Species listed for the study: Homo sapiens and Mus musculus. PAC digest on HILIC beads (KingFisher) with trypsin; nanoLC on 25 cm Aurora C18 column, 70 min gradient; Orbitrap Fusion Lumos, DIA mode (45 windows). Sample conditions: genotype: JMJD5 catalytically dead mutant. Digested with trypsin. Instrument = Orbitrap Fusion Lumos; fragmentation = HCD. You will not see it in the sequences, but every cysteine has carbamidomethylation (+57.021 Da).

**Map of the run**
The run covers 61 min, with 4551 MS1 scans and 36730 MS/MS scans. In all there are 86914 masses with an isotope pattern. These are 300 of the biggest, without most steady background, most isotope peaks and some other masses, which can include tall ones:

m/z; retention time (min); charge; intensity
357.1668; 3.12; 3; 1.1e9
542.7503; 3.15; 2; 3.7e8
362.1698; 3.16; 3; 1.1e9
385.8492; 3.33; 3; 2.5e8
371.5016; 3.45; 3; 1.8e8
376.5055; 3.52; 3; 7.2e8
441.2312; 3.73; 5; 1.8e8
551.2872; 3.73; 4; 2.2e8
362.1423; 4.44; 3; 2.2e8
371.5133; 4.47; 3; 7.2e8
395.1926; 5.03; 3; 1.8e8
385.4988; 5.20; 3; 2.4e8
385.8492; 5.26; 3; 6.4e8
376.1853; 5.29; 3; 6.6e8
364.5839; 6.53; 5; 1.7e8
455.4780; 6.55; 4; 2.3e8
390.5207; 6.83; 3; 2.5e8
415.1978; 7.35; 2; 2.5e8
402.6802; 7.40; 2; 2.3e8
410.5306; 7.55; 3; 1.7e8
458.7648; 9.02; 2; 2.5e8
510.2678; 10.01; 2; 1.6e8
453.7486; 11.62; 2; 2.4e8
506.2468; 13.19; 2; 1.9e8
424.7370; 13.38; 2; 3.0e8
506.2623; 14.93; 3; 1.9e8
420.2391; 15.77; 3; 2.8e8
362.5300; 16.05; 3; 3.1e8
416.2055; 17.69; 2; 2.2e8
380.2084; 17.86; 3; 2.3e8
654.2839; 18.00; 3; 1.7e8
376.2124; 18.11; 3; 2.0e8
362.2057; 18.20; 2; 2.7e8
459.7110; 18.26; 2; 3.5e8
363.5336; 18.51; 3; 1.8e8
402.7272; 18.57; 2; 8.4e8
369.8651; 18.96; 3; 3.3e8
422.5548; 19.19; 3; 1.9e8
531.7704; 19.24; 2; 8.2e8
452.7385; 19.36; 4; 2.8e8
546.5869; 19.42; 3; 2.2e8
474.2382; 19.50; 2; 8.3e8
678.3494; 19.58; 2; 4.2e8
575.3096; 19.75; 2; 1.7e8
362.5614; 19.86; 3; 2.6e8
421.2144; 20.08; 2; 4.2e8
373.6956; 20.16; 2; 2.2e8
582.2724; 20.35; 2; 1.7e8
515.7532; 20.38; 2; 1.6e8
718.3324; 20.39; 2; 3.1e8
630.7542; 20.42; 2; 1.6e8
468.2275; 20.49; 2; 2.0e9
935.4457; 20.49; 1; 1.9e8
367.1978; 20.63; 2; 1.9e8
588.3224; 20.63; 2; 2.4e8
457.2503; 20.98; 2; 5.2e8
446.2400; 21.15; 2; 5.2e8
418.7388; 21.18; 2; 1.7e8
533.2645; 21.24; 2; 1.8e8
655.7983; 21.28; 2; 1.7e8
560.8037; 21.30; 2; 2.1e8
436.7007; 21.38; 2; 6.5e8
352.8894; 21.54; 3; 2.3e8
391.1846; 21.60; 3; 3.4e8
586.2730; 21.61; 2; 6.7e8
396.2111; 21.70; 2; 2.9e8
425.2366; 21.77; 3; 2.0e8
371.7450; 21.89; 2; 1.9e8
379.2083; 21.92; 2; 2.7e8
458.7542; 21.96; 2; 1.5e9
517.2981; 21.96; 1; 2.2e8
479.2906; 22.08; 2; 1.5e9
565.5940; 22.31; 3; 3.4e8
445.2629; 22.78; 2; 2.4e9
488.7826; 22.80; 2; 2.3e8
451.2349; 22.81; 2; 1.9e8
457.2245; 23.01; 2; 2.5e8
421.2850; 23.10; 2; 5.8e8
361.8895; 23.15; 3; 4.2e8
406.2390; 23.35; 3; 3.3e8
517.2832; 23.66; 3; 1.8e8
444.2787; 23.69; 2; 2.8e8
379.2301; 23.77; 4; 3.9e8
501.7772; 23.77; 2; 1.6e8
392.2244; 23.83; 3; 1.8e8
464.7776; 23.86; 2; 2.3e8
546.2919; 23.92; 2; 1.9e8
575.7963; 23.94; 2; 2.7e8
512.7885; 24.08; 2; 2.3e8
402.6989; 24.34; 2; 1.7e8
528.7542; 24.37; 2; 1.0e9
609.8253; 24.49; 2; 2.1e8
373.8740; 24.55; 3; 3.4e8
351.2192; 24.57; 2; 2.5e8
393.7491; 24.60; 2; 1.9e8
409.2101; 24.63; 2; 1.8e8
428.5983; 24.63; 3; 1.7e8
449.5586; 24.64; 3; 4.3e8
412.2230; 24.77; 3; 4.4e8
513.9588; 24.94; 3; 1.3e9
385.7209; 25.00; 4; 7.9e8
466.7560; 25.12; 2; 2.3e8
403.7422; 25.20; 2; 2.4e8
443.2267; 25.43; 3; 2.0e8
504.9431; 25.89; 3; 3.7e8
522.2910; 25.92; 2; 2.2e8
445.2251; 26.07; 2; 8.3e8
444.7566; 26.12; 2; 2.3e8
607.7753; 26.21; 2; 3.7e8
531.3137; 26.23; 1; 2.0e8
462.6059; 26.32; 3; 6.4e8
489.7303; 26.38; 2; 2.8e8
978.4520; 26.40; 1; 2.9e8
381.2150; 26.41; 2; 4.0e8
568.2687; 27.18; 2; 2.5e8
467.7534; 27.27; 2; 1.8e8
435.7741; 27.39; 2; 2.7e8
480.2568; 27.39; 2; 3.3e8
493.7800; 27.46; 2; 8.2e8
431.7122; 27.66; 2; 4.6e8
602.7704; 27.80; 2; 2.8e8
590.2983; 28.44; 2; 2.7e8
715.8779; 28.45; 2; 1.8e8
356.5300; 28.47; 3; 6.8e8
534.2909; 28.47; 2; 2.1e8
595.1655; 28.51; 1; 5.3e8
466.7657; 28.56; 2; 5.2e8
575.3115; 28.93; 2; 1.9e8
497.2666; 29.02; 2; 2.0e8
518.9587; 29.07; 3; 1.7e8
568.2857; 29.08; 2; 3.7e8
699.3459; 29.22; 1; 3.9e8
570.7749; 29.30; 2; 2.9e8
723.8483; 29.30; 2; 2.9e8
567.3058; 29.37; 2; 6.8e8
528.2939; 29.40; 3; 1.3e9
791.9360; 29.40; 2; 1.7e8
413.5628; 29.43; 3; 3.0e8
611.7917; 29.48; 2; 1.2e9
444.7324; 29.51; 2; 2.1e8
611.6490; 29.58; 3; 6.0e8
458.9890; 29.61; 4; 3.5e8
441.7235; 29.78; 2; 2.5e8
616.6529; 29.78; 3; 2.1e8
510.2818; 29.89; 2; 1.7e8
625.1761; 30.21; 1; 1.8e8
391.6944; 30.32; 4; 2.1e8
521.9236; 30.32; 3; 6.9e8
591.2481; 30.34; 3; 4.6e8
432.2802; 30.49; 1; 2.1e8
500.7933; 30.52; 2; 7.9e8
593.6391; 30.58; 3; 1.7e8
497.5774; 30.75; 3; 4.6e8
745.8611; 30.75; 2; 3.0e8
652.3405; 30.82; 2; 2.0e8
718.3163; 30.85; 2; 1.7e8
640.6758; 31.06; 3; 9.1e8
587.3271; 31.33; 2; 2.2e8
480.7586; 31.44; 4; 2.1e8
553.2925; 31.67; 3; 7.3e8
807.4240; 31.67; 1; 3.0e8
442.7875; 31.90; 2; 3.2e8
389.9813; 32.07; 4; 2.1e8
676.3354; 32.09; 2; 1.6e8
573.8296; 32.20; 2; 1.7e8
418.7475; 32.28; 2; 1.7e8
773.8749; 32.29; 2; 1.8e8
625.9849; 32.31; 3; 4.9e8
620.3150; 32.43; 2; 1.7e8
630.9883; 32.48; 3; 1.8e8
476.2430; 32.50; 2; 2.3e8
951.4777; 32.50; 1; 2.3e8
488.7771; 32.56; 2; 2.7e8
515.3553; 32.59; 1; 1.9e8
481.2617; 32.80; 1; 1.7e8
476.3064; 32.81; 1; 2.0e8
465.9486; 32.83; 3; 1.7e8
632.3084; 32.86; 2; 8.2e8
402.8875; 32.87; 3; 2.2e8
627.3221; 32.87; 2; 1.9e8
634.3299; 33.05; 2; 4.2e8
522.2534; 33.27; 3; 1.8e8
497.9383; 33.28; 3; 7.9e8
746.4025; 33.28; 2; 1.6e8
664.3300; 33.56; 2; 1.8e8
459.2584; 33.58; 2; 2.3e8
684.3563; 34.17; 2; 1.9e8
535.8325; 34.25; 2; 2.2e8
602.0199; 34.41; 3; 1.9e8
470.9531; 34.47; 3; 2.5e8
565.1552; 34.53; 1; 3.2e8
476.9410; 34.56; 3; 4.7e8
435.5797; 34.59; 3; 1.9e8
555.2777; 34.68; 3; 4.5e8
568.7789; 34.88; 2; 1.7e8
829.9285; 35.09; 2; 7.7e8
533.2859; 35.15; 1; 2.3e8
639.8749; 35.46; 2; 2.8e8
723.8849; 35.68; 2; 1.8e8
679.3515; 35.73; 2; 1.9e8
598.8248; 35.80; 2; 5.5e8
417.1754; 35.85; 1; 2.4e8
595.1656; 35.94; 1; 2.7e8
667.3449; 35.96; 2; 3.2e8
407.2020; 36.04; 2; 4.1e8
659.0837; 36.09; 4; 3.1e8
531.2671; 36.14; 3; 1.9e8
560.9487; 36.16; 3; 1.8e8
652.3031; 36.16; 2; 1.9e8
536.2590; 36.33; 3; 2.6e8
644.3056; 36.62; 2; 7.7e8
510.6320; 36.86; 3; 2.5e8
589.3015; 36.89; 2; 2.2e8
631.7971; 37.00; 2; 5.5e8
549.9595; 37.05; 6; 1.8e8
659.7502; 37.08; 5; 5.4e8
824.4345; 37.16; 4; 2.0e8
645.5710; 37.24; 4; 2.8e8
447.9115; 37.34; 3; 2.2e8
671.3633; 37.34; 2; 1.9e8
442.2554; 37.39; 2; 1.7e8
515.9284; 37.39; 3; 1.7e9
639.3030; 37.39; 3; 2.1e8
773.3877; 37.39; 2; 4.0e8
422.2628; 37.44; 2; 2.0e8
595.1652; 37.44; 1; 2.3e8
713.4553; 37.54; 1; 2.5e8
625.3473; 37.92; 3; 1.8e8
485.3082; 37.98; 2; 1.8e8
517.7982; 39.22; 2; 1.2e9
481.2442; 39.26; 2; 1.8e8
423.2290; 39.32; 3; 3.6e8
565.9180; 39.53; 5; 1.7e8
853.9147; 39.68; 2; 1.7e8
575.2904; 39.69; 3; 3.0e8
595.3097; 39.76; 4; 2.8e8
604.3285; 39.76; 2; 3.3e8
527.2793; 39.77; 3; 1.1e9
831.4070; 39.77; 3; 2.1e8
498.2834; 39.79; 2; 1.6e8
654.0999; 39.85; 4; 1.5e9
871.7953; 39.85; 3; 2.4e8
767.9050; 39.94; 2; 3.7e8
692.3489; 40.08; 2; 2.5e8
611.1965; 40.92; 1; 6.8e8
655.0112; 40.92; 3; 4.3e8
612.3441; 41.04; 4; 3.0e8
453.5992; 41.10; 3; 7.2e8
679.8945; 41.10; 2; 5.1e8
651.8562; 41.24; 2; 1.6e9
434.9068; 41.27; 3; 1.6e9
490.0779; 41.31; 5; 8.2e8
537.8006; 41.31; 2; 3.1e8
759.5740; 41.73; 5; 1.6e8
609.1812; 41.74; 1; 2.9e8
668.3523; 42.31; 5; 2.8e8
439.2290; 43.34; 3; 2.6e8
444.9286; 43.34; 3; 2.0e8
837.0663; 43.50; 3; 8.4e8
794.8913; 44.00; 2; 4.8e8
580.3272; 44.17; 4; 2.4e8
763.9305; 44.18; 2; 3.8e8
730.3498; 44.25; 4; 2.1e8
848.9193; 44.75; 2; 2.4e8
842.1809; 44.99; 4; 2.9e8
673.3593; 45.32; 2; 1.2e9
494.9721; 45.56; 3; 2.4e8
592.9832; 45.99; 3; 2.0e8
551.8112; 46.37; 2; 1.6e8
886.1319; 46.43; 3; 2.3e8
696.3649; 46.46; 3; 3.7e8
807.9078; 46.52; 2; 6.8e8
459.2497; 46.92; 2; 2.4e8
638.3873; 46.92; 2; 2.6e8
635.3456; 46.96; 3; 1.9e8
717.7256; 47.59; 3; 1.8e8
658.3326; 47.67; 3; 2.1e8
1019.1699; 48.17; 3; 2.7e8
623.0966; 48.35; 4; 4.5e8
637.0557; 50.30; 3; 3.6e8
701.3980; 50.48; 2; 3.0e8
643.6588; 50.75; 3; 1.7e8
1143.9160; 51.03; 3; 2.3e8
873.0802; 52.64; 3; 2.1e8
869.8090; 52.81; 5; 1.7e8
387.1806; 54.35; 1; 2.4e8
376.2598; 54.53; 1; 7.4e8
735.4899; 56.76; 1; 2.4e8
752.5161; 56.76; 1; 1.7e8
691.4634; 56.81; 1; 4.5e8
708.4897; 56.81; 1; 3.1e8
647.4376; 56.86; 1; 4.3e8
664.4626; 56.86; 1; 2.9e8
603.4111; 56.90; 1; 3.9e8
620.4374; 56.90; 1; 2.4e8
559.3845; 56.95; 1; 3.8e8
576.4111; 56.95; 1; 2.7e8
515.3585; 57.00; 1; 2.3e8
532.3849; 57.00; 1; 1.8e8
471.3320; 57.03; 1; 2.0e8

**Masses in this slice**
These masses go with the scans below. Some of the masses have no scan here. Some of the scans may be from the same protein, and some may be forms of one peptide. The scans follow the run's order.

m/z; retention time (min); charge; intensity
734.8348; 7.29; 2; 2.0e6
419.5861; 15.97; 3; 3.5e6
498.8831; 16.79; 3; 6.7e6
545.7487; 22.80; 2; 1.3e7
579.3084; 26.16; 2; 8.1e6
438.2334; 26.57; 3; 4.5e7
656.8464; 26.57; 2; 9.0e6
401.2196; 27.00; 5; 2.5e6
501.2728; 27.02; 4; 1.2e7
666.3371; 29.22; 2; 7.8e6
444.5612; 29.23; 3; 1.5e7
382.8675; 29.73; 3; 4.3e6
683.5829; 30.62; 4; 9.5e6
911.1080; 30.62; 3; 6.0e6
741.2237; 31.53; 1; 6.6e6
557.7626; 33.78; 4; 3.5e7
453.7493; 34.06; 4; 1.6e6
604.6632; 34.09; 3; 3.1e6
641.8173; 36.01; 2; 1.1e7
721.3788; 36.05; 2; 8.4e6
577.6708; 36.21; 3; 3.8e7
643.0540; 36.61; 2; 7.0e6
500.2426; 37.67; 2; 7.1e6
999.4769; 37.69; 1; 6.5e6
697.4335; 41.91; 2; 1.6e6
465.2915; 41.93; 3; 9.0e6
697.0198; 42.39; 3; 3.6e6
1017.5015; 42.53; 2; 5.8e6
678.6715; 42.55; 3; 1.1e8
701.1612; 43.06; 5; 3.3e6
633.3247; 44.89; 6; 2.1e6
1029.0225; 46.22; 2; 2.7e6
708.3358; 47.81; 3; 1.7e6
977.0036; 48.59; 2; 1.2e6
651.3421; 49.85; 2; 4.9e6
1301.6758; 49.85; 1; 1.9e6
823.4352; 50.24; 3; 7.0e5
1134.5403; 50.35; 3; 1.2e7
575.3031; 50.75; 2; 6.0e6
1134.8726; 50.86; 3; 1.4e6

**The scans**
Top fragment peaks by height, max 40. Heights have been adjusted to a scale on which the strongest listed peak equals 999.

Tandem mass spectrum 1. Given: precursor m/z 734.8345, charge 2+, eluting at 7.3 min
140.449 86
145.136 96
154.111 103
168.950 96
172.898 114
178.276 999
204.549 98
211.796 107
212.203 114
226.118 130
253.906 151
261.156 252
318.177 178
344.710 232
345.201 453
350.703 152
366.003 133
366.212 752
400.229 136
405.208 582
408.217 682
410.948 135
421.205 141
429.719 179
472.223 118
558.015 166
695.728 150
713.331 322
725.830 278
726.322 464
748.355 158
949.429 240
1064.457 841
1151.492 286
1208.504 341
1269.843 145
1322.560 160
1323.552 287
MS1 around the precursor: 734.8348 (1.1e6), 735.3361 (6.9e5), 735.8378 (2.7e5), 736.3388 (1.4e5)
Interpretation: (carb)-SRLSSSSSNDSGNK
Probability: 80%
Source protein: Neuroblast differentiation-associated protein AHNAK (AHNAK, Q09666), if the peptide is right
Fragment matches:
  261.16 y2
  318.18 y3
  400.23 b3
  405.21 y4
  725.83 p-18(2+)
  726.32 p-17(2+)
  748.36 b7
  949.43 b9
  1064.46 b10
  1151.49 b11
  1208.50 b12
  1322.56 b13

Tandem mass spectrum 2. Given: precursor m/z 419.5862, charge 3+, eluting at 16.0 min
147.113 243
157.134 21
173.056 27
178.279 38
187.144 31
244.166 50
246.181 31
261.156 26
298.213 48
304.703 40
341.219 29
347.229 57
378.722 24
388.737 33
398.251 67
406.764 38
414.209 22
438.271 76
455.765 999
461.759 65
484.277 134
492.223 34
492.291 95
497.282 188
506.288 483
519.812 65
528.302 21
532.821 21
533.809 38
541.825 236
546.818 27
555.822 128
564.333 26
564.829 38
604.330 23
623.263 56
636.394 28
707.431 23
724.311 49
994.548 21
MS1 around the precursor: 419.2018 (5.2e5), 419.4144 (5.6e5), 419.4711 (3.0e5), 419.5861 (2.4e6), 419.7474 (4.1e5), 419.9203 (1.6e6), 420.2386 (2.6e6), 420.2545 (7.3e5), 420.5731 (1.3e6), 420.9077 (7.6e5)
Interpretation: AIRRGVAADTVK
Probability: 90%
Source protein: IQ motif containing GTPase activating protein 3 (Iqgap3, F8VQ29, Mus musculus)
Fragment matches:
  147.11 y1
  157.13 a2
  246.18 y2
  347.23 y3
  398.25 b8(2+)
  455.77 b9(2+)
  497.28 b10-18(2+)
  506.29 b10(2+)
  528.30 y10-17(2+)
  546.82 b11-18(2+)
  555.82 b11(2+)
  604.33 y6
  636.39 b6-17
  707.43 b7-17
  994.55 b10-17

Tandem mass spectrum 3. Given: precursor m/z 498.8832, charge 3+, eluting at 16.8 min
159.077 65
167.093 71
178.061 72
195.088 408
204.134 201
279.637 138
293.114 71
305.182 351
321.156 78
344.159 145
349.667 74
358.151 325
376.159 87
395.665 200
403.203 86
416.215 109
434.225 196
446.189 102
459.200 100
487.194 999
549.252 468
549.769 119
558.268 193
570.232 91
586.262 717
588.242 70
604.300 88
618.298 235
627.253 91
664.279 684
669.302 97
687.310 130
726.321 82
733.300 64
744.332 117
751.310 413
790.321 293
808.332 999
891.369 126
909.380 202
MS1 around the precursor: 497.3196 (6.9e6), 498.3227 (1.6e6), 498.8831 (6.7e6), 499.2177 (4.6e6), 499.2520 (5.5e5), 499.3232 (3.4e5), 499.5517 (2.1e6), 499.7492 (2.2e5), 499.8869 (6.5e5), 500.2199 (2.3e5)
Interpretation: GHYEVTGSDDETGK
Probability: 99%
Source protein: Neuroblast differentiation-associated protein AHNAK (AHNAK, Q09666)
Fragment matches:
  159.08 internal TG
  167.09 a2
  195.09 b2
  204.13 y2
  293.11 internal YE
  305.18 y3
  344.16 b6(2+)
  358.15 b3
  376.16 y7(2+)
  395.67 y8-18(2+)
  416.22 y4-18
  434.23 y4
  446.19 y9-18(2+)
  459.20 a4
  487.19 b4
  549.25 y5
  558.27 a5
  586.26 b5
  664.28 y6
  669.30 b6-18
  687.31 b6
  726.32 b7-18
  733.30 y7-18
  744.33 b7
  751.31 y7
  790.32 y8-18
  808.33 y8
  891.37 y9-18
  909.38 y9

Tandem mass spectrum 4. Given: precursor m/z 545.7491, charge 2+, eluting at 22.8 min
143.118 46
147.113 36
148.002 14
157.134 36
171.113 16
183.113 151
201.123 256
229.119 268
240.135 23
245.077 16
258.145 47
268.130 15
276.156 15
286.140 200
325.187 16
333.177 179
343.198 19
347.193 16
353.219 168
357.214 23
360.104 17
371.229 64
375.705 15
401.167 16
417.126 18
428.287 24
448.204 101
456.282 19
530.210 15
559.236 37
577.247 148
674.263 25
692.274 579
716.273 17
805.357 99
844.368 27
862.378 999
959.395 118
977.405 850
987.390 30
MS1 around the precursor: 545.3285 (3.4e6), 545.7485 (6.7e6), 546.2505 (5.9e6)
Interpretation: LDGLDEDGEK
Probability: 99%
Source protein: Alpha-2-macroglobulin receptor-associated protein (LRPAP1, P30533)
Fragment matches:
  143.12 internal GL-28
  147.11 y1
  171.11 internal GL
  201.12 a2
  229.12 b2
  245.08 internal DE
  258.15 a3
  268.13 b3-18
  276.16 y2
  286.14 b3
  333.18 y3
  360.10 internal DED
  401.17 internal DGLD
  417.13 internal DEDG
  448.20 y4
  559.24 y5-18
  577.25 y5
  674.26 y6-18
  692.27 y6
  805.36 y7
  844.37 y8-18
  862.38 y8
  959.40 y9-18
  977.41 y9

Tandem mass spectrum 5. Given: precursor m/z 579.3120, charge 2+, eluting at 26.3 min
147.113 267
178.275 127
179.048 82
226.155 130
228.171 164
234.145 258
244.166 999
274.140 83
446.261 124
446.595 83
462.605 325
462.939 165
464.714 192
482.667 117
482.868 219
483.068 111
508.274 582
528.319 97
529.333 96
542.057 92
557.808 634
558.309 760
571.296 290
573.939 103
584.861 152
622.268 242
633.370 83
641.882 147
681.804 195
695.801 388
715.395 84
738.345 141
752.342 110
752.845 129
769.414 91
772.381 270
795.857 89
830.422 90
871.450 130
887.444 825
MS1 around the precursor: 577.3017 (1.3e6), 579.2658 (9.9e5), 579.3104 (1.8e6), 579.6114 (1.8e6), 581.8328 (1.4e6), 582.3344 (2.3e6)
Interpretation: (carb)-VKGDADVSVPK
Probability: 90%
Source protein: Neuroblast differentiation-associated protein AHNAK (AHNAK, Q09666)
Fragment matches:
  147.11 y1
  226.16 y2-18
  244.17 y2
  508.27 y10(2+)
  529.33 y5
  715.40 y7
  830.42 y8
  887.44 y9

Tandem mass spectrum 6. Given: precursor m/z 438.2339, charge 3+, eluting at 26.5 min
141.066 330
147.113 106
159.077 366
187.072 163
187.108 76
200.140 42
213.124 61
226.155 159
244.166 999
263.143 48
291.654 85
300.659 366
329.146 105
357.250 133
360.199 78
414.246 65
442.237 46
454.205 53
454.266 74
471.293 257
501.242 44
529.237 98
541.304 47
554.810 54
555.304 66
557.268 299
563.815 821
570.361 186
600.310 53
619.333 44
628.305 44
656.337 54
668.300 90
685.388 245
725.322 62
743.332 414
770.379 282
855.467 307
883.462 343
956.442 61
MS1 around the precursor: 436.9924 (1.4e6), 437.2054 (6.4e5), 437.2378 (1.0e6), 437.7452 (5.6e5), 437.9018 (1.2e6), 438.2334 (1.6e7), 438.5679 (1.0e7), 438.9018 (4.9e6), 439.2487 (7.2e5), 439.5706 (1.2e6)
Interpretation: GEGREVDVNLPK
Probability: 99%
Source protein: Neuroblast differentiation-associated protein AHNAK (AHNAK, Q09666)
Fragment matches:
  147.11 y1
  159.08 a2
  187.07 b2
  226.16 y2-18
  244.17 y2
  329.15 internal DVN
  357.25 y3
  454.27 y4-17
  471.29 y4
  501.24 a5
  529.24 b5
  554.81 y10-18(2+)
  555.30 y10-17(2+)
  563.82 y10(2+)
  570.36 y5
  600.31 a6
  619.33 y11-18(2+)
  628.31 b6
  685.39 y6
  725.32 b7-18
  743.33 b7
  956.44 b9

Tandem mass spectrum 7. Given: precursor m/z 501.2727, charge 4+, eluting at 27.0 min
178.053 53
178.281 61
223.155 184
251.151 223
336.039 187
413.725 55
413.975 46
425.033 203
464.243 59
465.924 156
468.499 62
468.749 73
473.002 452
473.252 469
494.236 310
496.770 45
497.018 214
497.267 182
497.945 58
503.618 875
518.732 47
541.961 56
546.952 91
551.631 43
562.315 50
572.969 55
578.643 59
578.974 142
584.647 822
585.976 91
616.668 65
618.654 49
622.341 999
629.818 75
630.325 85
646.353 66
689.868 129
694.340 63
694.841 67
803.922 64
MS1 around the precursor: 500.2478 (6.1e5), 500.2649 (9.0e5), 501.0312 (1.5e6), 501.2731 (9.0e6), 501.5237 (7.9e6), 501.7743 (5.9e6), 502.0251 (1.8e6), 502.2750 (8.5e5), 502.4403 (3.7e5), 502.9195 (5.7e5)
Interpretation: HLQDLSGRISRARHNEL
Probability: 90%
Source protein: Alpha-2-macroglobulin receptor-associated protein (LRPAP1, P30533)
Fragment matches:
  223.16 a2
  251.15 b2
  465.92 y12(3+)
  494.24 b4
  496.77 p-18(4+)
  497.02 p-17(4+)
  497.27 p-17(4+)+i
  503.62 y13(3+)
  541.96 y14(3+)
  584.65 y15(3+)
  622.34 y16(3+)
  646.35 y11-17(2+)
  689.87 y12-17(2+)
  803.92 y14-17(2+)

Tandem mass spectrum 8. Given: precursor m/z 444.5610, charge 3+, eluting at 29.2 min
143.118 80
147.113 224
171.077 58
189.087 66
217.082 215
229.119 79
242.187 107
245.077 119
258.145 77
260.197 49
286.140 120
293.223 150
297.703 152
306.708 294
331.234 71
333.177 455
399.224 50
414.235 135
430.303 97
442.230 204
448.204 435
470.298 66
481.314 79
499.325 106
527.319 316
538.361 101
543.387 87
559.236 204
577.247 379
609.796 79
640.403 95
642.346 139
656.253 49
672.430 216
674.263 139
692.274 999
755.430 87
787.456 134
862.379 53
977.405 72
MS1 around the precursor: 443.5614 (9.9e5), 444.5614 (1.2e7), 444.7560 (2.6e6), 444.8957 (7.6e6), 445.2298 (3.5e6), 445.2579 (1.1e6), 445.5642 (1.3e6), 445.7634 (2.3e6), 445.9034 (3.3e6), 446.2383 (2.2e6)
Relative to scan 4, the neutral mass is about 241.18 Da heavier. Recurring here: scan 4's y1, y3, y4, y5, y6, y8 and y9. Moved by the same mass: scan 4's b2 to 470.30 (b4 here), b3 to 527.32 (b5 here).
Interpretation: LKLDGLDEDGEK
Probability: 99%
Source protein: Alpha-2-macroglobulin receptor-associated protein (LRPAP1, P30533)
Fragment matches:
  147.11 y1
  217.08 internal DE-28
  229.12 internal LD
  242.19 b2
  245.08 internal DE
  258.15 y2-18
  286.14 internal LDG
  333.18 y3
  399.22 internal LDGL
  414.24 internal KLDG
  448.20 y4
  470.30 b4
  499.33 a5
  527.32 b5
  559.24 y5-18
  577.25 y5
  609.80 y11(2+)
  640.40 b6
  674.26 y6-18
  692.27 y6
  755.43 b7
  862.38 y8
  977.41 y9

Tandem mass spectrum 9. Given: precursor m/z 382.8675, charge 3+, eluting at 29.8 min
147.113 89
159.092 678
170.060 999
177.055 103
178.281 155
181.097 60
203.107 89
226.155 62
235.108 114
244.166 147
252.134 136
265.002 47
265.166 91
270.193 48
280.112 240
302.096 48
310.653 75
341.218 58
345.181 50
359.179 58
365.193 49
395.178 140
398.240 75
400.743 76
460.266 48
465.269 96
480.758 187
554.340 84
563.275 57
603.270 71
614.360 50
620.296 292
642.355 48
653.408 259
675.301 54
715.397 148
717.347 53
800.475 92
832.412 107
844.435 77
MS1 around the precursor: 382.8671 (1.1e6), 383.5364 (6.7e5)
Interpretation: WCFVRGPPK
Probability: 99%
Source protein: RNA-binding protein 8A (RBM8A, Q9Y5S9)
Fragment matches:
  147.11 y1
  159.09 immonium W
  226.16 y2-18
  244.17 y2
  252.13 internal GPP
  341.22 y3
  395.18 b6-17(2+)
  398.24 y4
  400.74 y7(2+)
  460.27 internal FVRG
  480.76 y8(2+)
  554.34 y5
  563.28 internal CFVR
  653.41 y6
  800.48 y7

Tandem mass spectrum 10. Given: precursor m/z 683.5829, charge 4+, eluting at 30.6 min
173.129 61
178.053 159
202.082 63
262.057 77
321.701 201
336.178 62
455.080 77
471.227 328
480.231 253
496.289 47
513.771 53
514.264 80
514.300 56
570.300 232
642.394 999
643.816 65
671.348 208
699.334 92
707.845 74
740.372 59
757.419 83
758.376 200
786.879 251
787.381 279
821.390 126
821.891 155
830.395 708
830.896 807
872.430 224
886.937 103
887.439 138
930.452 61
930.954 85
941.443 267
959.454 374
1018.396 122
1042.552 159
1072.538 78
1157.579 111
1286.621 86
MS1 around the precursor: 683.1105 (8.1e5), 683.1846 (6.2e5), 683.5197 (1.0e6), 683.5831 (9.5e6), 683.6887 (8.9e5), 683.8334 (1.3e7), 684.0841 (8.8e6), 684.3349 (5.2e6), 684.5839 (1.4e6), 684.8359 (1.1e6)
Interpretation: DARQVTSNSLSGTQEDGLDDPRLEK
Probability: 99%
Source protein: Alpha-2-macroglobulin receptor-associated protein (LRPAP1, P30533)
Fragment matches:
  202.08 internal SN
  321.70 y5(2+)
  336.18 b6(2+)
  471.23 b4
  480.23 b9(2+)
  496.29 internal PRLE
  570.30 b5
  642.39 y5
  643.82 y11(2+)
  671.35 b6
  699.33 y12-17(2+)
  707.85 y12(2+)
  740.37 b7-18
  757.42 y6
  758.38 b7
  786.88 y14(2+)
  787.38 y14(2+)+i
  821.39 y15-18(2+)
  821.89 y15-18(2+)+i
  830.40 y15(2+)
  830.90 y15(2+)+i
  872.43 b8
  886.94 y16(2+)
  887.44 y16(2+)+i
  941.44 b9-18
  959.45 b9
  1042.55 y9
  1072.54 b10
  1157.58 y10
  1286.62 y11

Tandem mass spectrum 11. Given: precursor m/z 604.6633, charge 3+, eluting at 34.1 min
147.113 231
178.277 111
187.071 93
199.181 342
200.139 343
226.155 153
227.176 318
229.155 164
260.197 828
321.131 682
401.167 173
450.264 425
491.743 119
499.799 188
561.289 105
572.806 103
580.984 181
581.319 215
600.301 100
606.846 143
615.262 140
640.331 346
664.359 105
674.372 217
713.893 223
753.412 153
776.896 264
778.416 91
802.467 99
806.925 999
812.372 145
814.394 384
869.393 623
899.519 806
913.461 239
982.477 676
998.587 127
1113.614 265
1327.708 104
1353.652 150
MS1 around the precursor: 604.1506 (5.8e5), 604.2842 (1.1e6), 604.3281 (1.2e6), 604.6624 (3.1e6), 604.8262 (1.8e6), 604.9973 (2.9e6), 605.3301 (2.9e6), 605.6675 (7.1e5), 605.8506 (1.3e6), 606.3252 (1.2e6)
Interpretation: AKGEVDVDVPKLEGDLK
Probability: 99%
Source protein: Neuroblast differentiation-associated protein AHNAK (AHNAK, Q09666)
Fragment matches:
  147.11 y1
  187.07 internal GE
  200.14 b2
  226.16 internal PK
  260.20 y2
  401.17 internal GEVD
  450.26 y8(2+)
  499.80 y9(2+)
  561.29 y5
  580.98 y16(3+)
  581.32 y16(3+)+i
  600.30 b6
  606.85 y11(2+)
  640.33 internal PKLEGD
  664.36 y12(2+)
  674.37 y6
  713.89 y13(2+)
  776.90 b15(2+)
  778.42 y14(2+)
  802.47 y7
  806.93 y15(2+)
  814.39 b8
  899.52 y8
  913.46 b9
  998.59 y9
  1113.61 y10
  1327.71 y12

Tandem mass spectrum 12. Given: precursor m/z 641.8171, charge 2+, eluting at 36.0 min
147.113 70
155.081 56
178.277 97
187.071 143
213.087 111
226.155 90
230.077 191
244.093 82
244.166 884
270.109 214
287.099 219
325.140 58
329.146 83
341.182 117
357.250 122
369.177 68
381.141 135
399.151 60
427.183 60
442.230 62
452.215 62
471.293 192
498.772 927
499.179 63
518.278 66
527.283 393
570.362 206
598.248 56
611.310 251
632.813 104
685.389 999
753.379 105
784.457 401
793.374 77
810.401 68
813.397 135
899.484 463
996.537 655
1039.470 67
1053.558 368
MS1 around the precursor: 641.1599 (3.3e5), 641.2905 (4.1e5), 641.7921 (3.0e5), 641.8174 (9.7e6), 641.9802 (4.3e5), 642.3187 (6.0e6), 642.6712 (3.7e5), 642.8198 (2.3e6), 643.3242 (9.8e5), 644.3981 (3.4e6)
Interpretation: (carb)-GEGPDVDVNLPK
Probability: 80%
Source protein: Neuroblast differentiation-associated protein AHNAK (AHNAK, Q09666), if the peptide is right
Fragment matches:
  147.11 y1
  155.08 internal GP
  187.07 internal EG
  213.09 internal PD
  226.16 y2-18
  230.08 b2
  244.17 y2
  270.11 internal GPD
  287.10 b3
  329.15 internal DVN
  357.25 y3
  369.18 internal GPDV
  399.15 internal EGPD
  427.18 internal PDVD
  442.23 internal DVNL
  471.29 y4
  498.77 y9(2+)
  499.18 b5
  518.28 y10-18(2+)
  527.28 y10(2+)
  570.36 y5
  598.25 b6
  632.81 p-18(2+)
  685.39 y6
  784.46 y7
  899.48 y8
  996.54 y9
  1039.47 b10
  1053.56 y10

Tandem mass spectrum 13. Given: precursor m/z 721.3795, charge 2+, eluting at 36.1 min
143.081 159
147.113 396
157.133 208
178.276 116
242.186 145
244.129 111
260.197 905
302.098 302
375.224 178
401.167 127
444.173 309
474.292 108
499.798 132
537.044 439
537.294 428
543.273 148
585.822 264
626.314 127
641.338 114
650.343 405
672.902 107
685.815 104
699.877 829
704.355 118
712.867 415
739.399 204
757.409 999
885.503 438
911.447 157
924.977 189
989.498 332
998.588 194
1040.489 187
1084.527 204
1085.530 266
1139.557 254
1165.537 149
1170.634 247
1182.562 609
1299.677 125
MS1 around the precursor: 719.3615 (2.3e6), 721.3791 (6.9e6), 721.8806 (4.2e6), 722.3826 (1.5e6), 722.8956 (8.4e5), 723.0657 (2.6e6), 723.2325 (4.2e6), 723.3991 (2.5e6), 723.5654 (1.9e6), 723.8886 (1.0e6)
Interpretation: (carb)-VEGDLKGPEVDIK
Probability: 30%
Other contenders: (carb)-VEGDLKGPEVDLK - 30%; (carb)-VEGDIKGPEVDIK - 30%
Source protein: Neuroblast differentiation-associated protein AHNAK (AHNAK, Q09666)
Fragment matches (best match):
  143.08 b1
  147.11 y1
  242.19 y2-18
  244.13 a2
  260.20 y2
  302.10 internal EGD
  375.22 y3
  444.17 b4
  474.29 y4
  499.80 y9(2+)
  585.82 y11(2+)
  641.34 y12-18(2+)
  650.34 y12(2+)
  712.87 p-17(2+)
  739.40 y7-18
  757.41 y7
  885.50 y8
  998.59 y9
  1165.54 b11-17
  1170.63 y11
  1182.56 b11
  1299.68 y12

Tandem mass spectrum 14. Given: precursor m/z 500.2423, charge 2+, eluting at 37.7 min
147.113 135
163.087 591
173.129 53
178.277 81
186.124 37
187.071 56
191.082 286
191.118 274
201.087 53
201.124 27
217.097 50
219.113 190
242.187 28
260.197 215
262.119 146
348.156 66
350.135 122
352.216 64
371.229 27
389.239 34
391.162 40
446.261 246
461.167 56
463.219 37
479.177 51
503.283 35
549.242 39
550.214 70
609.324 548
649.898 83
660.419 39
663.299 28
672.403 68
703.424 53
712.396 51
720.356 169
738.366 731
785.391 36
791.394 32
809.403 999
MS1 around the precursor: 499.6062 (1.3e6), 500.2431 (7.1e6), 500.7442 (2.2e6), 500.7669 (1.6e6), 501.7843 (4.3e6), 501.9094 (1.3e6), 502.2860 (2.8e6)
Interpretation: (carb)-FAEYGEIK
Probability: 90%
Source protein: RNA-binding protein 8A (RBM8A, Q9Y5S9)
Fragment matches:
  147.11 y1
  163.09 a1
  187.07 internal GE
  191.08 b1
  201.09 internal AE
  242.19 y2-18
  260.20 y2
  262.12 b2
  350.14 internal EYG
  371.23 y3-18
  389.24 y3
  391.16 b3
  446.26 y4
  463.22 internal YGEI
  479.18 internal EYGE
  609.32 y5
  720.36 y6-18
  738.37 y6
  791.39 y7-18
  809.40 y7

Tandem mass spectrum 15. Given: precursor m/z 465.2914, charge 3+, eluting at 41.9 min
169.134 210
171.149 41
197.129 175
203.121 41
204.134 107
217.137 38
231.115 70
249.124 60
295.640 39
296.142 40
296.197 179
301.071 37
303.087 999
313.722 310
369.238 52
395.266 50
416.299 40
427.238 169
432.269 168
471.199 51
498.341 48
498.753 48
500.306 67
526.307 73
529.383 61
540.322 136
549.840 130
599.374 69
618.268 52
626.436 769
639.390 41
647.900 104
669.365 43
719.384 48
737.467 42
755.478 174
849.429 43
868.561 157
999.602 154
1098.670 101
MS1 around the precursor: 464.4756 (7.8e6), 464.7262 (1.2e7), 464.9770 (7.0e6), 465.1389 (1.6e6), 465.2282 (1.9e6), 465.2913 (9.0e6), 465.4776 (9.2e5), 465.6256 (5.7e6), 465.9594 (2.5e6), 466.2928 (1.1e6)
Interpretation: VPVVMLEPIRIK
Probability: 99%
Source protein: Transcription intermediary factor 1-alpha (TRIM24, O15164)
Fragment matches:
  169.13 a2
  197.13 b2
  203.12 internal VM-28
  231.12 internal VM
  296.20 b3
  313.72 y5(2+)
  369.24 y6-18(2+)
  395.27 b4
  416.30 y3
  427.24 internal PVVM
  432.27 y11(3+)
  500.31 y8(2+)
  526.31 b5
  529.38 y4
  540.32 internal PVVML
  549.84 y9(2+)
  599.37 y10(2+)
  626.44 y5
  639.39 b6
  647.90 y11(2+)
  669.37 internal PVVMLE
  737.47 y6-18
  755.48 y6
  868.56 y7
  999.60 y8
  1098.67 y9

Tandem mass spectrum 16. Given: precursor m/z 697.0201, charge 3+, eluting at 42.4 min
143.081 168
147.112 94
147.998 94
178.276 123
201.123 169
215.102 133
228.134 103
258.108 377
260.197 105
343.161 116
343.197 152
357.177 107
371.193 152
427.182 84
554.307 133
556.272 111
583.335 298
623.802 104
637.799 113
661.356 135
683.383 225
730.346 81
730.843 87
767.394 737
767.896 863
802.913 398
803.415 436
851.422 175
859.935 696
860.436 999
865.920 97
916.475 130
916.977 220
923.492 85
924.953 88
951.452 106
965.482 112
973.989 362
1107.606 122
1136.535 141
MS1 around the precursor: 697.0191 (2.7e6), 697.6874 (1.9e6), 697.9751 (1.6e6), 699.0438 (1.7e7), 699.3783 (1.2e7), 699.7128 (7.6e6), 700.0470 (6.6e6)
Interpretation: (carb)-VDINAPDVDVRGPDWHLK
Probability: 85%
Source protein: Neuroblast differentiation-associated protein AHNAK (AHNAK, Q09666)
Fragment matches:
  143.08 b1
  147.11 y1
  215.10 internal DV
  228.13 internal IN
  258.11 b2
  260.20 y2
  343.16 internal DIN
  343.20 a3
  371.19 b3
  427.18 internal PDVD
  554.31 y9(2+)
  556.27 b5
  583.34 y4
  661.36 y11(2+)
  767.39 y13(2+)
  767.90 y13(2+)+i
  802.91 y14(2+)
  803.42 y14(2+)+i
  851.42 y15-17(2+)
  859.94 y15(2+)
  860.44 y15(2+)+i
  916.48 y16(2+)
  916.98 y16(2+)+i
  965.48 y17-17(2+)
  973.99 y17(2+)
  1107.61 y9

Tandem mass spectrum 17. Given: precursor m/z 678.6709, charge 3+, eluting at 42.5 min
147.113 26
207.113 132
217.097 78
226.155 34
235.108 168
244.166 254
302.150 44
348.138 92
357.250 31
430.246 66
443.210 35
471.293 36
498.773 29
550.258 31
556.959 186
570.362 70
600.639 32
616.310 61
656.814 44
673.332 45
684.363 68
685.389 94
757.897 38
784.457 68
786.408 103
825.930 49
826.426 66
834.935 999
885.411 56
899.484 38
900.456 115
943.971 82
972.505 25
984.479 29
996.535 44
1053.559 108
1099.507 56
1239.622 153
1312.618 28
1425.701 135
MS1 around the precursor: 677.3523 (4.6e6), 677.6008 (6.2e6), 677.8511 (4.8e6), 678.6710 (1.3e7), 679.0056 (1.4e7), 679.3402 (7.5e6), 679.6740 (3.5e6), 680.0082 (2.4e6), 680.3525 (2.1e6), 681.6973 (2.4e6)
Interpretation: FSMPGFKGEGPDVDVNLPK
Probability: 99%
Source protein: Neuroblast differentiation-associated protein AHNAK (AHNAK, Q09666)
Fragment matches:
  147.11 y1
  207.11 a2
  217.10 b2-18
  226.16 y2-18
  235.11 b2
  244.17 y2
  302.15 internal PGF
  348.14 b3-18
  357.25 y3
  430.25 internal PGFK
  471.29 y4
  498.77 y9(2+)
  556.96 y16(3+)
  570.36 y5
  600.64 y17(3+)
  616.31 internal PGFKGE
  684.36 y13(2+)
  685.39 y6
  757.90 y14(2+)
  784.46 y7
  786.41 y15(2+)
  825.93 y16-18(2+)
  826.43 y16-17(2+)
  834.94 y16(2+)
  899.48 y8
  900.46 y17(2+)
  943.97 y18(2+)
  996.54 y9
  1053.56 y10
  1239.62 y12

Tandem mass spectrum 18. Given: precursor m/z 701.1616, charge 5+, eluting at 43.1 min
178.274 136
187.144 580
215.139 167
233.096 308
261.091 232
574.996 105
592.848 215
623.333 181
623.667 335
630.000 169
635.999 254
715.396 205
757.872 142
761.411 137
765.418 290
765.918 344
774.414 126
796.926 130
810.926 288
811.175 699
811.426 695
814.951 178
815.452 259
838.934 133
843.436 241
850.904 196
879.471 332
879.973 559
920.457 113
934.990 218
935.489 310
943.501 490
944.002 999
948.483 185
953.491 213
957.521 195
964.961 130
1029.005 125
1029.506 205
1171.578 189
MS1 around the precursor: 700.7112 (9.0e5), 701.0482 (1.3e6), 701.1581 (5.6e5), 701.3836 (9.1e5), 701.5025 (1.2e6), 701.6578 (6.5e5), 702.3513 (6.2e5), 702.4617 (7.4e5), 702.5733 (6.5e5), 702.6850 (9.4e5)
Interpretation: MEGGGAEVHAQLPSLEGDLRGPDVKLEGPDVSLK as its M+1 isotope
Probability: 60%
Source protein: Neuroblast differentiation-associated protein AHNAK (AHNAK, Q09666), if the peptide is right
Fragment matches:
  215.14 y4-17(2+)
  233.10 a2
  261.09 b2
  575.00 y16(3+)
  592.85 y11(2+)
  715.40 y7
  774.41 y22(3+)
  796.93 y15-17(2+)
  948.48 b28(3+)
  957.52 y9

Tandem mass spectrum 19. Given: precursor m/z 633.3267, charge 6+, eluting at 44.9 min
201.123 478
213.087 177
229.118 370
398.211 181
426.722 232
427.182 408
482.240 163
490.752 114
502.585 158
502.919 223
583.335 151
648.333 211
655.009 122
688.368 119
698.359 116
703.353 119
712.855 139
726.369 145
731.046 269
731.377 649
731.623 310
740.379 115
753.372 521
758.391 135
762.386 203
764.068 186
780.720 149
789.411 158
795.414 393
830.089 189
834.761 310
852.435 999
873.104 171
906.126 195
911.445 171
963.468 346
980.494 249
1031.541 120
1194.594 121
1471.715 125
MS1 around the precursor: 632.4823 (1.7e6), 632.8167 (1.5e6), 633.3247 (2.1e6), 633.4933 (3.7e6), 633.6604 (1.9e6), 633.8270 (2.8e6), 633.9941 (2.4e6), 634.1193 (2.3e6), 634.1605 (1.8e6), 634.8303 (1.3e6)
Interpretation: VEGDLKGPEVDIRDPKVDIDVPDVDVQGPDWHLK
Probability: 90%
Source protein: Neuroblast differentiation-associated protein AHNAK (AHNAK, Q09666)
Fragment matches:
  201.12 a2
  213.09 internal DP
  229.12 b2
  398.21 y6(2+)
  426.72 y7(2+)
  427.18 internal DVPD
  482.24 y8-17(2+)
  490.75 y8(2+)
  502.59 y13(3+)
  502.92 y13(3+)+i
  583.34 y4
  655.01 b18(3+)
  698.36 y5
  731.05 b20(3+)
  731.38 b20(3+)+i
  753.37 y13(2+)
  762.39 b14(2+)
  764.07 b21(3+)
  795.41 y6
  834.76 b23(3+)
  852.44 y7
  906.13 b25(3+)
  963.47 y8-17
  980.49 y8
  1194.59 y10

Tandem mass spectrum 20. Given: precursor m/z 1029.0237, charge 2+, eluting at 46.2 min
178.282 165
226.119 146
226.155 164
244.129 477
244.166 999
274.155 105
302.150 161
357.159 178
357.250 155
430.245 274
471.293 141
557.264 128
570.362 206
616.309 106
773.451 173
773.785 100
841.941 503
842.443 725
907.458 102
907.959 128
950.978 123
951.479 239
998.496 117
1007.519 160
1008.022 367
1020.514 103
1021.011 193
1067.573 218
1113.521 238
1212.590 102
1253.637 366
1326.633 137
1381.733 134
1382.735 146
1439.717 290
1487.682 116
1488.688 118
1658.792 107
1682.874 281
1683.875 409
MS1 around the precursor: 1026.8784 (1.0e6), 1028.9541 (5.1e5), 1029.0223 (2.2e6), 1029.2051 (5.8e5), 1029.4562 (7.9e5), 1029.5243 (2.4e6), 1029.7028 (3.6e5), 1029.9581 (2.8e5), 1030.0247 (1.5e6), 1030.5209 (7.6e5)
Interpretation: (carb)-ISMPGFKGEGPEVDVNLPK
Probability: 80%
Source protein: Neuroblast differentiation-associated protein AHNAK (AHNAK, Q09666), if the peptide is right
Fragment matches:
  226.12 b2-18
  226.16 y2-18
  244.13 b2
  244.17 y2
  302.15 internal PGF
  357.16 b3-18
  357.25 y3
  430.25 internal PGFK
  471.29 y4
  570.36 y5
  616.31 internal PGFKGE
  841.94 y16(2+)
  842.44 y16(2+)+i
  950.98 y18(2+)
  951.48 y18(2+)+i
  1020.51 p-17(2+)
  1021.01 p-17(2+)+i
  1067.57 y10
  1253.64 y12
  1381.73 y13
  1382.74 y13+i
  1487.68 b14
  1488.69 b14+i
  1682.87 y16
  1683.88 y16+i

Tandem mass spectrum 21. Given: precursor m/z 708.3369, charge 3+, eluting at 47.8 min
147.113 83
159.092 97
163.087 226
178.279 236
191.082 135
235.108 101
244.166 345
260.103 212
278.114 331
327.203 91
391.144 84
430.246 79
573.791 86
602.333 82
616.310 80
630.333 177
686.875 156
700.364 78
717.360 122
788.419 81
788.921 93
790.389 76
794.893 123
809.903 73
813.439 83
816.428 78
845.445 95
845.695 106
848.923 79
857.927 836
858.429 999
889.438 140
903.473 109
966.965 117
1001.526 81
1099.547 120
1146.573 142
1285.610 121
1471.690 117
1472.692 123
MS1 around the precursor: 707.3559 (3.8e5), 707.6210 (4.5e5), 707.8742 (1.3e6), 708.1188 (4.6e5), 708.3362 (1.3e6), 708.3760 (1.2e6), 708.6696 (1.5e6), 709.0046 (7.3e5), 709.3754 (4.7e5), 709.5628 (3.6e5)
Interpretation: (carb)-FSMPGFKGEGPEVDMNLPK
Probability: 85%
Source protein: Neuroblast differentiation-associated protein AHNAK (AHNAK, Q09666)
Fragment matches:
  147.11 y1
  163.09 a1
  191.08 b1
  244.17 y2
  260.10 b2-18
  278.11 b2
  391.14 b3-18
  430.25 internal PGFK
  602.33 y5
  616.31 internal PGFKGE
  717.36 y6
  816.43 y7
  848.92 y16-18(2+)
  857.93 y16(2+)
  858.43 y16(2+)+i
  966.97 y18(2+)
  1099.55 y10
  1285.61 y12

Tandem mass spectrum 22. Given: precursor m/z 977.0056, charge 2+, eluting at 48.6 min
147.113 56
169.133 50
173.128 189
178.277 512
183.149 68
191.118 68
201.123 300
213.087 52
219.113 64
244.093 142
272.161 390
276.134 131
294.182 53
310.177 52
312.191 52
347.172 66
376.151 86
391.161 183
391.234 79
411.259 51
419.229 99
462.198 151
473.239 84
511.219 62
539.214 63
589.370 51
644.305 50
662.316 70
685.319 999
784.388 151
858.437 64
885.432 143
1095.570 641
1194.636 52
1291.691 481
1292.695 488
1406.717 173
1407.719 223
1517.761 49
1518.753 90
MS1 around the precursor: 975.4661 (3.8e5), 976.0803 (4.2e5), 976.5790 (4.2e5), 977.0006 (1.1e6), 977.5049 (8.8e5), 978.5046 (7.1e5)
Interpretation: SLAFQDPVPLTVPDYYK
Probability: 99%
Source protein: Transcription intermediary factor 1-alpha (TRIM24, O15164)
Fragment matches:
  147.11 y1
  173.13 a2
  191.12 internal AF-28
  201.12 b2
  213.09 internal DP
  219.11 internal AF
  244.09 internal QD
  272.16 b3
  276.13 internal FQ
  294.18 internal PVP
  310.18 y2
  312.19 internal PLT
  347.17 internal AFQ
  376.15 internal PDY
  391.16 internal FQD
  391.23 a4
  411.26 internal VPLT
  419.23 b4
  462.20 internal AFQD
  473.24 y3
  539.21 internal PDYY
  644.31 b6-18
  662.32 b6
  685.32 y5
  784.39 y6
  858.44 b8
  885.43 y7
  1095.57 y9
  1194.64 y10
  1291.69 y11
  1292.70 y11+i
  1406.72 y12
  1407.72 y12+i
  1517.76 y13-17

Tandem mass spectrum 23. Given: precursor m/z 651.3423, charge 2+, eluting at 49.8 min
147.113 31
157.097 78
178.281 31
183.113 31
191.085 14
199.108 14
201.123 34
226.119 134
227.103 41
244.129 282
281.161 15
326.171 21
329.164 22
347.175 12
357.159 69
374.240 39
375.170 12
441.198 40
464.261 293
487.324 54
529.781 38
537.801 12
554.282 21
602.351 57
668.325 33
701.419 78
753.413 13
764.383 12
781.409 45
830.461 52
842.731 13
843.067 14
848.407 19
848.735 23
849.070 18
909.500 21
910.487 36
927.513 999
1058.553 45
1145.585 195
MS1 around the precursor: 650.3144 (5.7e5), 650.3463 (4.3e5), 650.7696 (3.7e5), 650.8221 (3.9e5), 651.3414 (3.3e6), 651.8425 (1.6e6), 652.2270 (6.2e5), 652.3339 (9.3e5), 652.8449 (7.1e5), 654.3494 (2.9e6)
Interpretation: (carb)-ISMPEVDLNLK
Probability: 85%
Source protein: Neuroblast differentiation-associated protein AHNAK (AHNAK, Q09666)
Fragment matches:
  147.11 y1
  157.10 b1
  199.11 internal PE-28
  226.12 b2-18
  227.10 internal PE
  244.13 b2
  326.17 internal PEV
  347.18 a3
  357.16 b3-18
  374.24 y3
  375.17 b3
  441.20 internal PEVD
  464.26 y8(2+)
  487.32 y4
  529.78 y9(2+)
  554.28 internal PEVDL
  602.35 y5
  668.33 internal PEVDLN
  701.42 y6
  830.46 y7
  909.50 y8-18
  910.49 y8-17
  927.51 y8
  1058.55 y9
  1145.59 y10

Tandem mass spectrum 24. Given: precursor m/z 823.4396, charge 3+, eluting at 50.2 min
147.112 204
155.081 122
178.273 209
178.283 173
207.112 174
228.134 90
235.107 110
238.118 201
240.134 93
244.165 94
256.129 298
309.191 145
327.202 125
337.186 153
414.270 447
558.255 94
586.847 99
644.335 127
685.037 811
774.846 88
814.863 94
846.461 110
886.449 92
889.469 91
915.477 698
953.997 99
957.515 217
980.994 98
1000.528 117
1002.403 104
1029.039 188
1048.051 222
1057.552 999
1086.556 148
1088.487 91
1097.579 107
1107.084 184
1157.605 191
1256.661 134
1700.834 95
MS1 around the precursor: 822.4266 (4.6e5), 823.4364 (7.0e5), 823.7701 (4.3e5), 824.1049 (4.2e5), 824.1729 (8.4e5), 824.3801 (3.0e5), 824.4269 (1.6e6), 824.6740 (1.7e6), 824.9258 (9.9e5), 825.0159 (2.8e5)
Interpretation: unknown

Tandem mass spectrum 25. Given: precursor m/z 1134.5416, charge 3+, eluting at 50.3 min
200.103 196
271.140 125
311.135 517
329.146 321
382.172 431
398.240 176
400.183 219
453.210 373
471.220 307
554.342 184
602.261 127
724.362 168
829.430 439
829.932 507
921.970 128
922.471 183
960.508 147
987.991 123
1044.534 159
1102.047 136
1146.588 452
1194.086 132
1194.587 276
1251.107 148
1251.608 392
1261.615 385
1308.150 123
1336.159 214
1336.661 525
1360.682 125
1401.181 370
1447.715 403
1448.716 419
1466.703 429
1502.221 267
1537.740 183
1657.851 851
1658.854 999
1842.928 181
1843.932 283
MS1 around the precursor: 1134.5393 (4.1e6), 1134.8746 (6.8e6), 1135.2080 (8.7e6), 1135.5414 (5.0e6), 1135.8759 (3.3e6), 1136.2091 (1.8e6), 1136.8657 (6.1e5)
Interpretation: EAQAAMEGLNGQDLMGQPISVDWCFVRGPPK
Probability: 99%
Source protein: RNA-binding protein 8A (RBM8A, Q9Y5S9)
Fragment matches:
  200.10 internal AQ
  271.14 internal AQA
  311.14 b3-18
  329.15 b3
  382.17 b4-18
  398.24 y4
  400.18 b4
  453.21 b5-18
  471.22 b5
  554.34 y5
  602.26 b6
  724.36 y12(2+)
  829.43 y14(2+)
  829.93 y14(2+)+i
  921.97 y16(2+)
  922.47 y16(2+)+i
  960.51 y8
  1146.59 y9
  1194.09 y21(2+)
  1194.59 y21(2+)+i
  1251.11 y22(2+)
  1251.61 y22(2+)+i
  1261.62 y10
  1336.16 y24(2+)
  1336.66 y24(2+)+i
  1360.68 y11
  1447.72 y12
  1448.72 y12+i
  1657.85 y14
  1658.85 y14+i
  1842.93 y16
  1843.93 y16+i

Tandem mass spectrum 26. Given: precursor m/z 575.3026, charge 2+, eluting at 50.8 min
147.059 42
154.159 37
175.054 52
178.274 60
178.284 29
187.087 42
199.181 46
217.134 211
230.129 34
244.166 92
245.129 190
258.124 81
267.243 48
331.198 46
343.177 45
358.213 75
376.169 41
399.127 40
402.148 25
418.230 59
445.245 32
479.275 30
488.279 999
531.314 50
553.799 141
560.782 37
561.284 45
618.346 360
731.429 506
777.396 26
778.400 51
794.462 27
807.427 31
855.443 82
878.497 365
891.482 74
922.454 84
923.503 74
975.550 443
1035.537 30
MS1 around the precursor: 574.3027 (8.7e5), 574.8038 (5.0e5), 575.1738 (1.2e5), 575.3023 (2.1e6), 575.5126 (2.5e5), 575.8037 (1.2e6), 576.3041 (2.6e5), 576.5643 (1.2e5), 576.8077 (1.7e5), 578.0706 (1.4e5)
Interpretation: (carb)-MPFLSISSPK
Probability: 85%
Source protein: Neuroblast differentiation-associated protein AHNAK (AHNAK, Q09666)
Fragment matches:
  147.06 a1
  175.05 b1
  217.13 internal PF-28
  244.17 y2
  245.13 internal PF
  331.20 y3
  358.21 internal PFL
  418.23 y4
  445.25 internal PFLS
  479.28 y9-18(2+)
  488.28 y9(2+)
  531.31 y5
  618.35 y6
  731.43 y7
  878.50 y8
  975.55 y9

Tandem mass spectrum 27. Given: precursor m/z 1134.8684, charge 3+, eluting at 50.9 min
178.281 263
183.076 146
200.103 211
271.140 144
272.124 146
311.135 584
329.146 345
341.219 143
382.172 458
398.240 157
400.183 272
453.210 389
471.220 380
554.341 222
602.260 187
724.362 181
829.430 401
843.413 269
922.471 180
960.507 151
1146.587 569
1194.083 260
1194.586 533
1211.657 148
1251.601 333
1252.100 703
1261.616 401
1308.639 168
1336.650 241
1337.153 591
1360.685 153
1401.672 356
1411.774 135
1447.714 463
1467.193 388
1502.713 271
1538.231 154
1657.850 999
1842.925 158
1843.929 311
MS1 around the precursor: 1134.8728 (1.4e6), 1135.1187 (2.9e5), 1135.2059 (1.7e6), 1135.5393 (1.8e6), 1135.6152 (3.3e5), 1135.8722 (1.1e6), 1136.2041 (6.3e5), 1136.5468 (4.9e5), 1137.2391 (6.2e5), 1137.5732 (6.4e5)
Compared with scan 25, this peptide measures about 0.98 Da heavier. Recurring here: that scan's y10, y11, y12, y12(2+), y14, y14(2+), y16 and y21(2+). Moved by the same mass, divided by the ion's charge: that scan's y22(2+) to 1251.60, y24(2+) to 1336.65.
Interpretation: EAQAAMEGLN(deam)GQDLMGQPISVDWCFVRGPPK
Probability: 70%
Other contenders: EAQAAMEGLNGQDLMGQ(deam)PISVDWCFVRGPPK - 25%
Source protein: RNA-binding protein 8A (RBM8A, Q9Y5S9)
Fragment matches (best match):
  183.08 b2-18
  200.10 internal AQ
  271.14 internal AQA
  311.14 b3-18
  329.15 b3
  341.22 y3
  382.17 b4-18
  398.24 y4
  400.18 b4
  453.21 b5-18
  471.22 b5
  554.34 y5
  602.26 b6
  724.36 y12(2+)
  829.43 y14(2+)
  960.51 y8
  1146.59 y9
  1194.08 y21(2+)
  1194.59 y21(2+)+i
  1251.60 y22(2+)
  1252.10 y22(2+)+i
  1261.62 y10
  1336.65 y24(2+)
  1337.15 y24(2+)+i
  1360.69 y11
  1447.71 y12
  1657.85 y14
  1842.93 y16
  1843.93 y16+i

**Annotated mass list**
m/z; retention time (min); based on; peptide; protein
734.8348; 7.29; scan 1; (carb)-SRLSSSSSNDSGNK (uncertain); AHNAK, if the peptide is right
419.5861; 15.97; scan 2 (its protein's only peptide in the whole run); AIRRGVAADTVK; Iqgap3 (rests on one peptide)
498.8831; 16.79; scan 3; GHYEVTGSDDETGK; AHNAK
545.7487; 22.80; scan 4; LDGLDEDGEK; LRPAP1
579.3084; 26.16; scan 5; (carb)-VKGDADVSVPK; AHNAK
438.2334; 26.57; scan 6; GEGREVDVNLPK; AHNAK
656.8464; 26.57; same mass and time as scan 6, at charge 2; GEGREVDVNLPK; AHNAK
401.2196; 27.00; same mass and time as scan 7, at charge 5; HLQDLSGRISRARHNEL; LRPAP1
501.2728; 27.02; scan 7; HLQDLSGRISRARHNEL; LRPAP1
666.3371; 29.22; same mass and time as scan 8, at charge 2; LKLDGLDEDGEK; LRPAP1
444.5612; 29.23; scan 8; LKLDGLDEDGEK; LRPAP1
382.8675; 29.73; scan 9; WCFVRGPPK; RBM8A
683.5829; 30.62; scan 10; DARQVTSNSLSGTQEDGLDDPRLEK; LRPAP1
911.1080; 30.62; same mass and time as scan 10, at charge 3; DARQVTSNSLSGTQEDGLDDPRLEK; LRPAP1
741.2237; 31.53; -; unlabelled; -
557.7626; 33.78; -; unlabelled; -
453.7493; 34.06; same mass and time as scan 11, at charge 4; AKGEVDVDVPKLEGDLK; AHNAK
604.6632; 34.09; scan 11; AKGEVDVDVPKLEGDLK; AHNAK
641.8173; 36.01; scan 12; (carb)-GEGPDVDVNLPK (uncertain); AHNAK, if the peptide is right
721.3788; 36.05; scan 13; (carb)-VEGDLKGPEVDIK (I or L uncertain); AHNAK
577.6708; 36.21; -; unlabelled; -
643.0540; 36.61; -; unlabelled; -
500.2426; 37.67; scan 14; (carb)-FAEYGEIK; RBM8A
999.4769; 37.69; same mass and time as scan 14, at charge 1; (carb)-FAEYGEIK; RBM8A
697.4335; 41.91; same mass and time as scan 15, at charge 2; VPVVMLEPIRIK; TRIM24
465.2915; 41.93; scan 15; VPVVMLEPIRIK; TRIM24
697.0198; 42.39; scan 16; (carb)-VDINAPDVDVRGPDWHLK; AHNAK
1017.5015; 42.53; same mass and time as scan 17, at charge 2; FSMPGFKGEGPDVDVNLPK; AHNAK
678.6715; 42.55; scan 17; FSMPGFKGEGPDVDVNLPK; AHNAK
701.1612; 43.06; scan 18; MEGGGAEVHAQLPSLEGDLRGPDVKLEGPDVSLK as its M+1 isotope (uncertain); AHNAK, if the peptide is right
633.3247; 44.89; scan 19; VEGDLKGPEVDIRDPKVDIDVPDVDVQGPDWHLK; AHNAK
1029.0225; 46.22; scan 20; (carb)-ISMPGFKGEGPEVDVNLPK (uncertain); AHNAK, if the peptide is right
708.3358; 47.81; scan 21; (carb)-FSMPGFKGEGPEVDMNLPK; AHNAK
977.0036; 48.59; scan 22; SLAFQDPVPLTVPDYYK; TRIM24
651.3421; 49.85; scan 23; (carb)-ISMPEVDLNLK; AHNAK
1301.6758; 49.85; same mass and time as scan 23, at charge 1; (carb)-ISMPEVDLNLK; AHNAK
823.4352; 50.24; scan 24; unlabelled; -
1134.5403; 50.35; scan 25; EAQAAMEGLNGQDLMGQPISVDWCFVRGPPK; RBM8A
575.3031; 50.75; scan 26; (carb)-MPFLSISSPK; AHNAK
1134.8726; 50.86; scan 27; EAQAAMEGLN(deam)GQDLMGQPISVDWCFVRGPPK (site uncertain); RBM8A

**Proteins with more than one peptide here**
- Scans 3, 5, 6, 11, 13, 16, 17, 19, 21, 23 and 26: 11 peptides of Neuroblast differentiation-associated protein AHNAK (AHNAK, Q09666). These scans cover residues 1269-1280, 1518-1536, 1869-1879, 2400-2416, 2604-2616, 3030-3048, 3405-3414, 3914-3931, 4129-4139, 4618-4651 and 5834-5847 of its 5890 residues. Scans 1, 12, 18 and 20 may belong here too.
- Scans 4, 7, 8 and 10: 4 peptides of Alpha-2-macroglobulin receptor-associated protein (LRPAP1, P30533). These scans cover residues 96-107, 129-153 and 341-357 of its 357 residues.
- Scans 9, 14, 25 and 27: 3 peptides of RNA-binding protein 8A (RBM8A, Q9Y5S9). These scans cover residues 93-100 and 126-156 of its 174 residues.
- Scans 15 and 22: 2 peptides of Transcription intermediary factor 1-alpha (TRIM24, O15164). These scans cover residues 712-723 and 921-937 of its 1050 residues.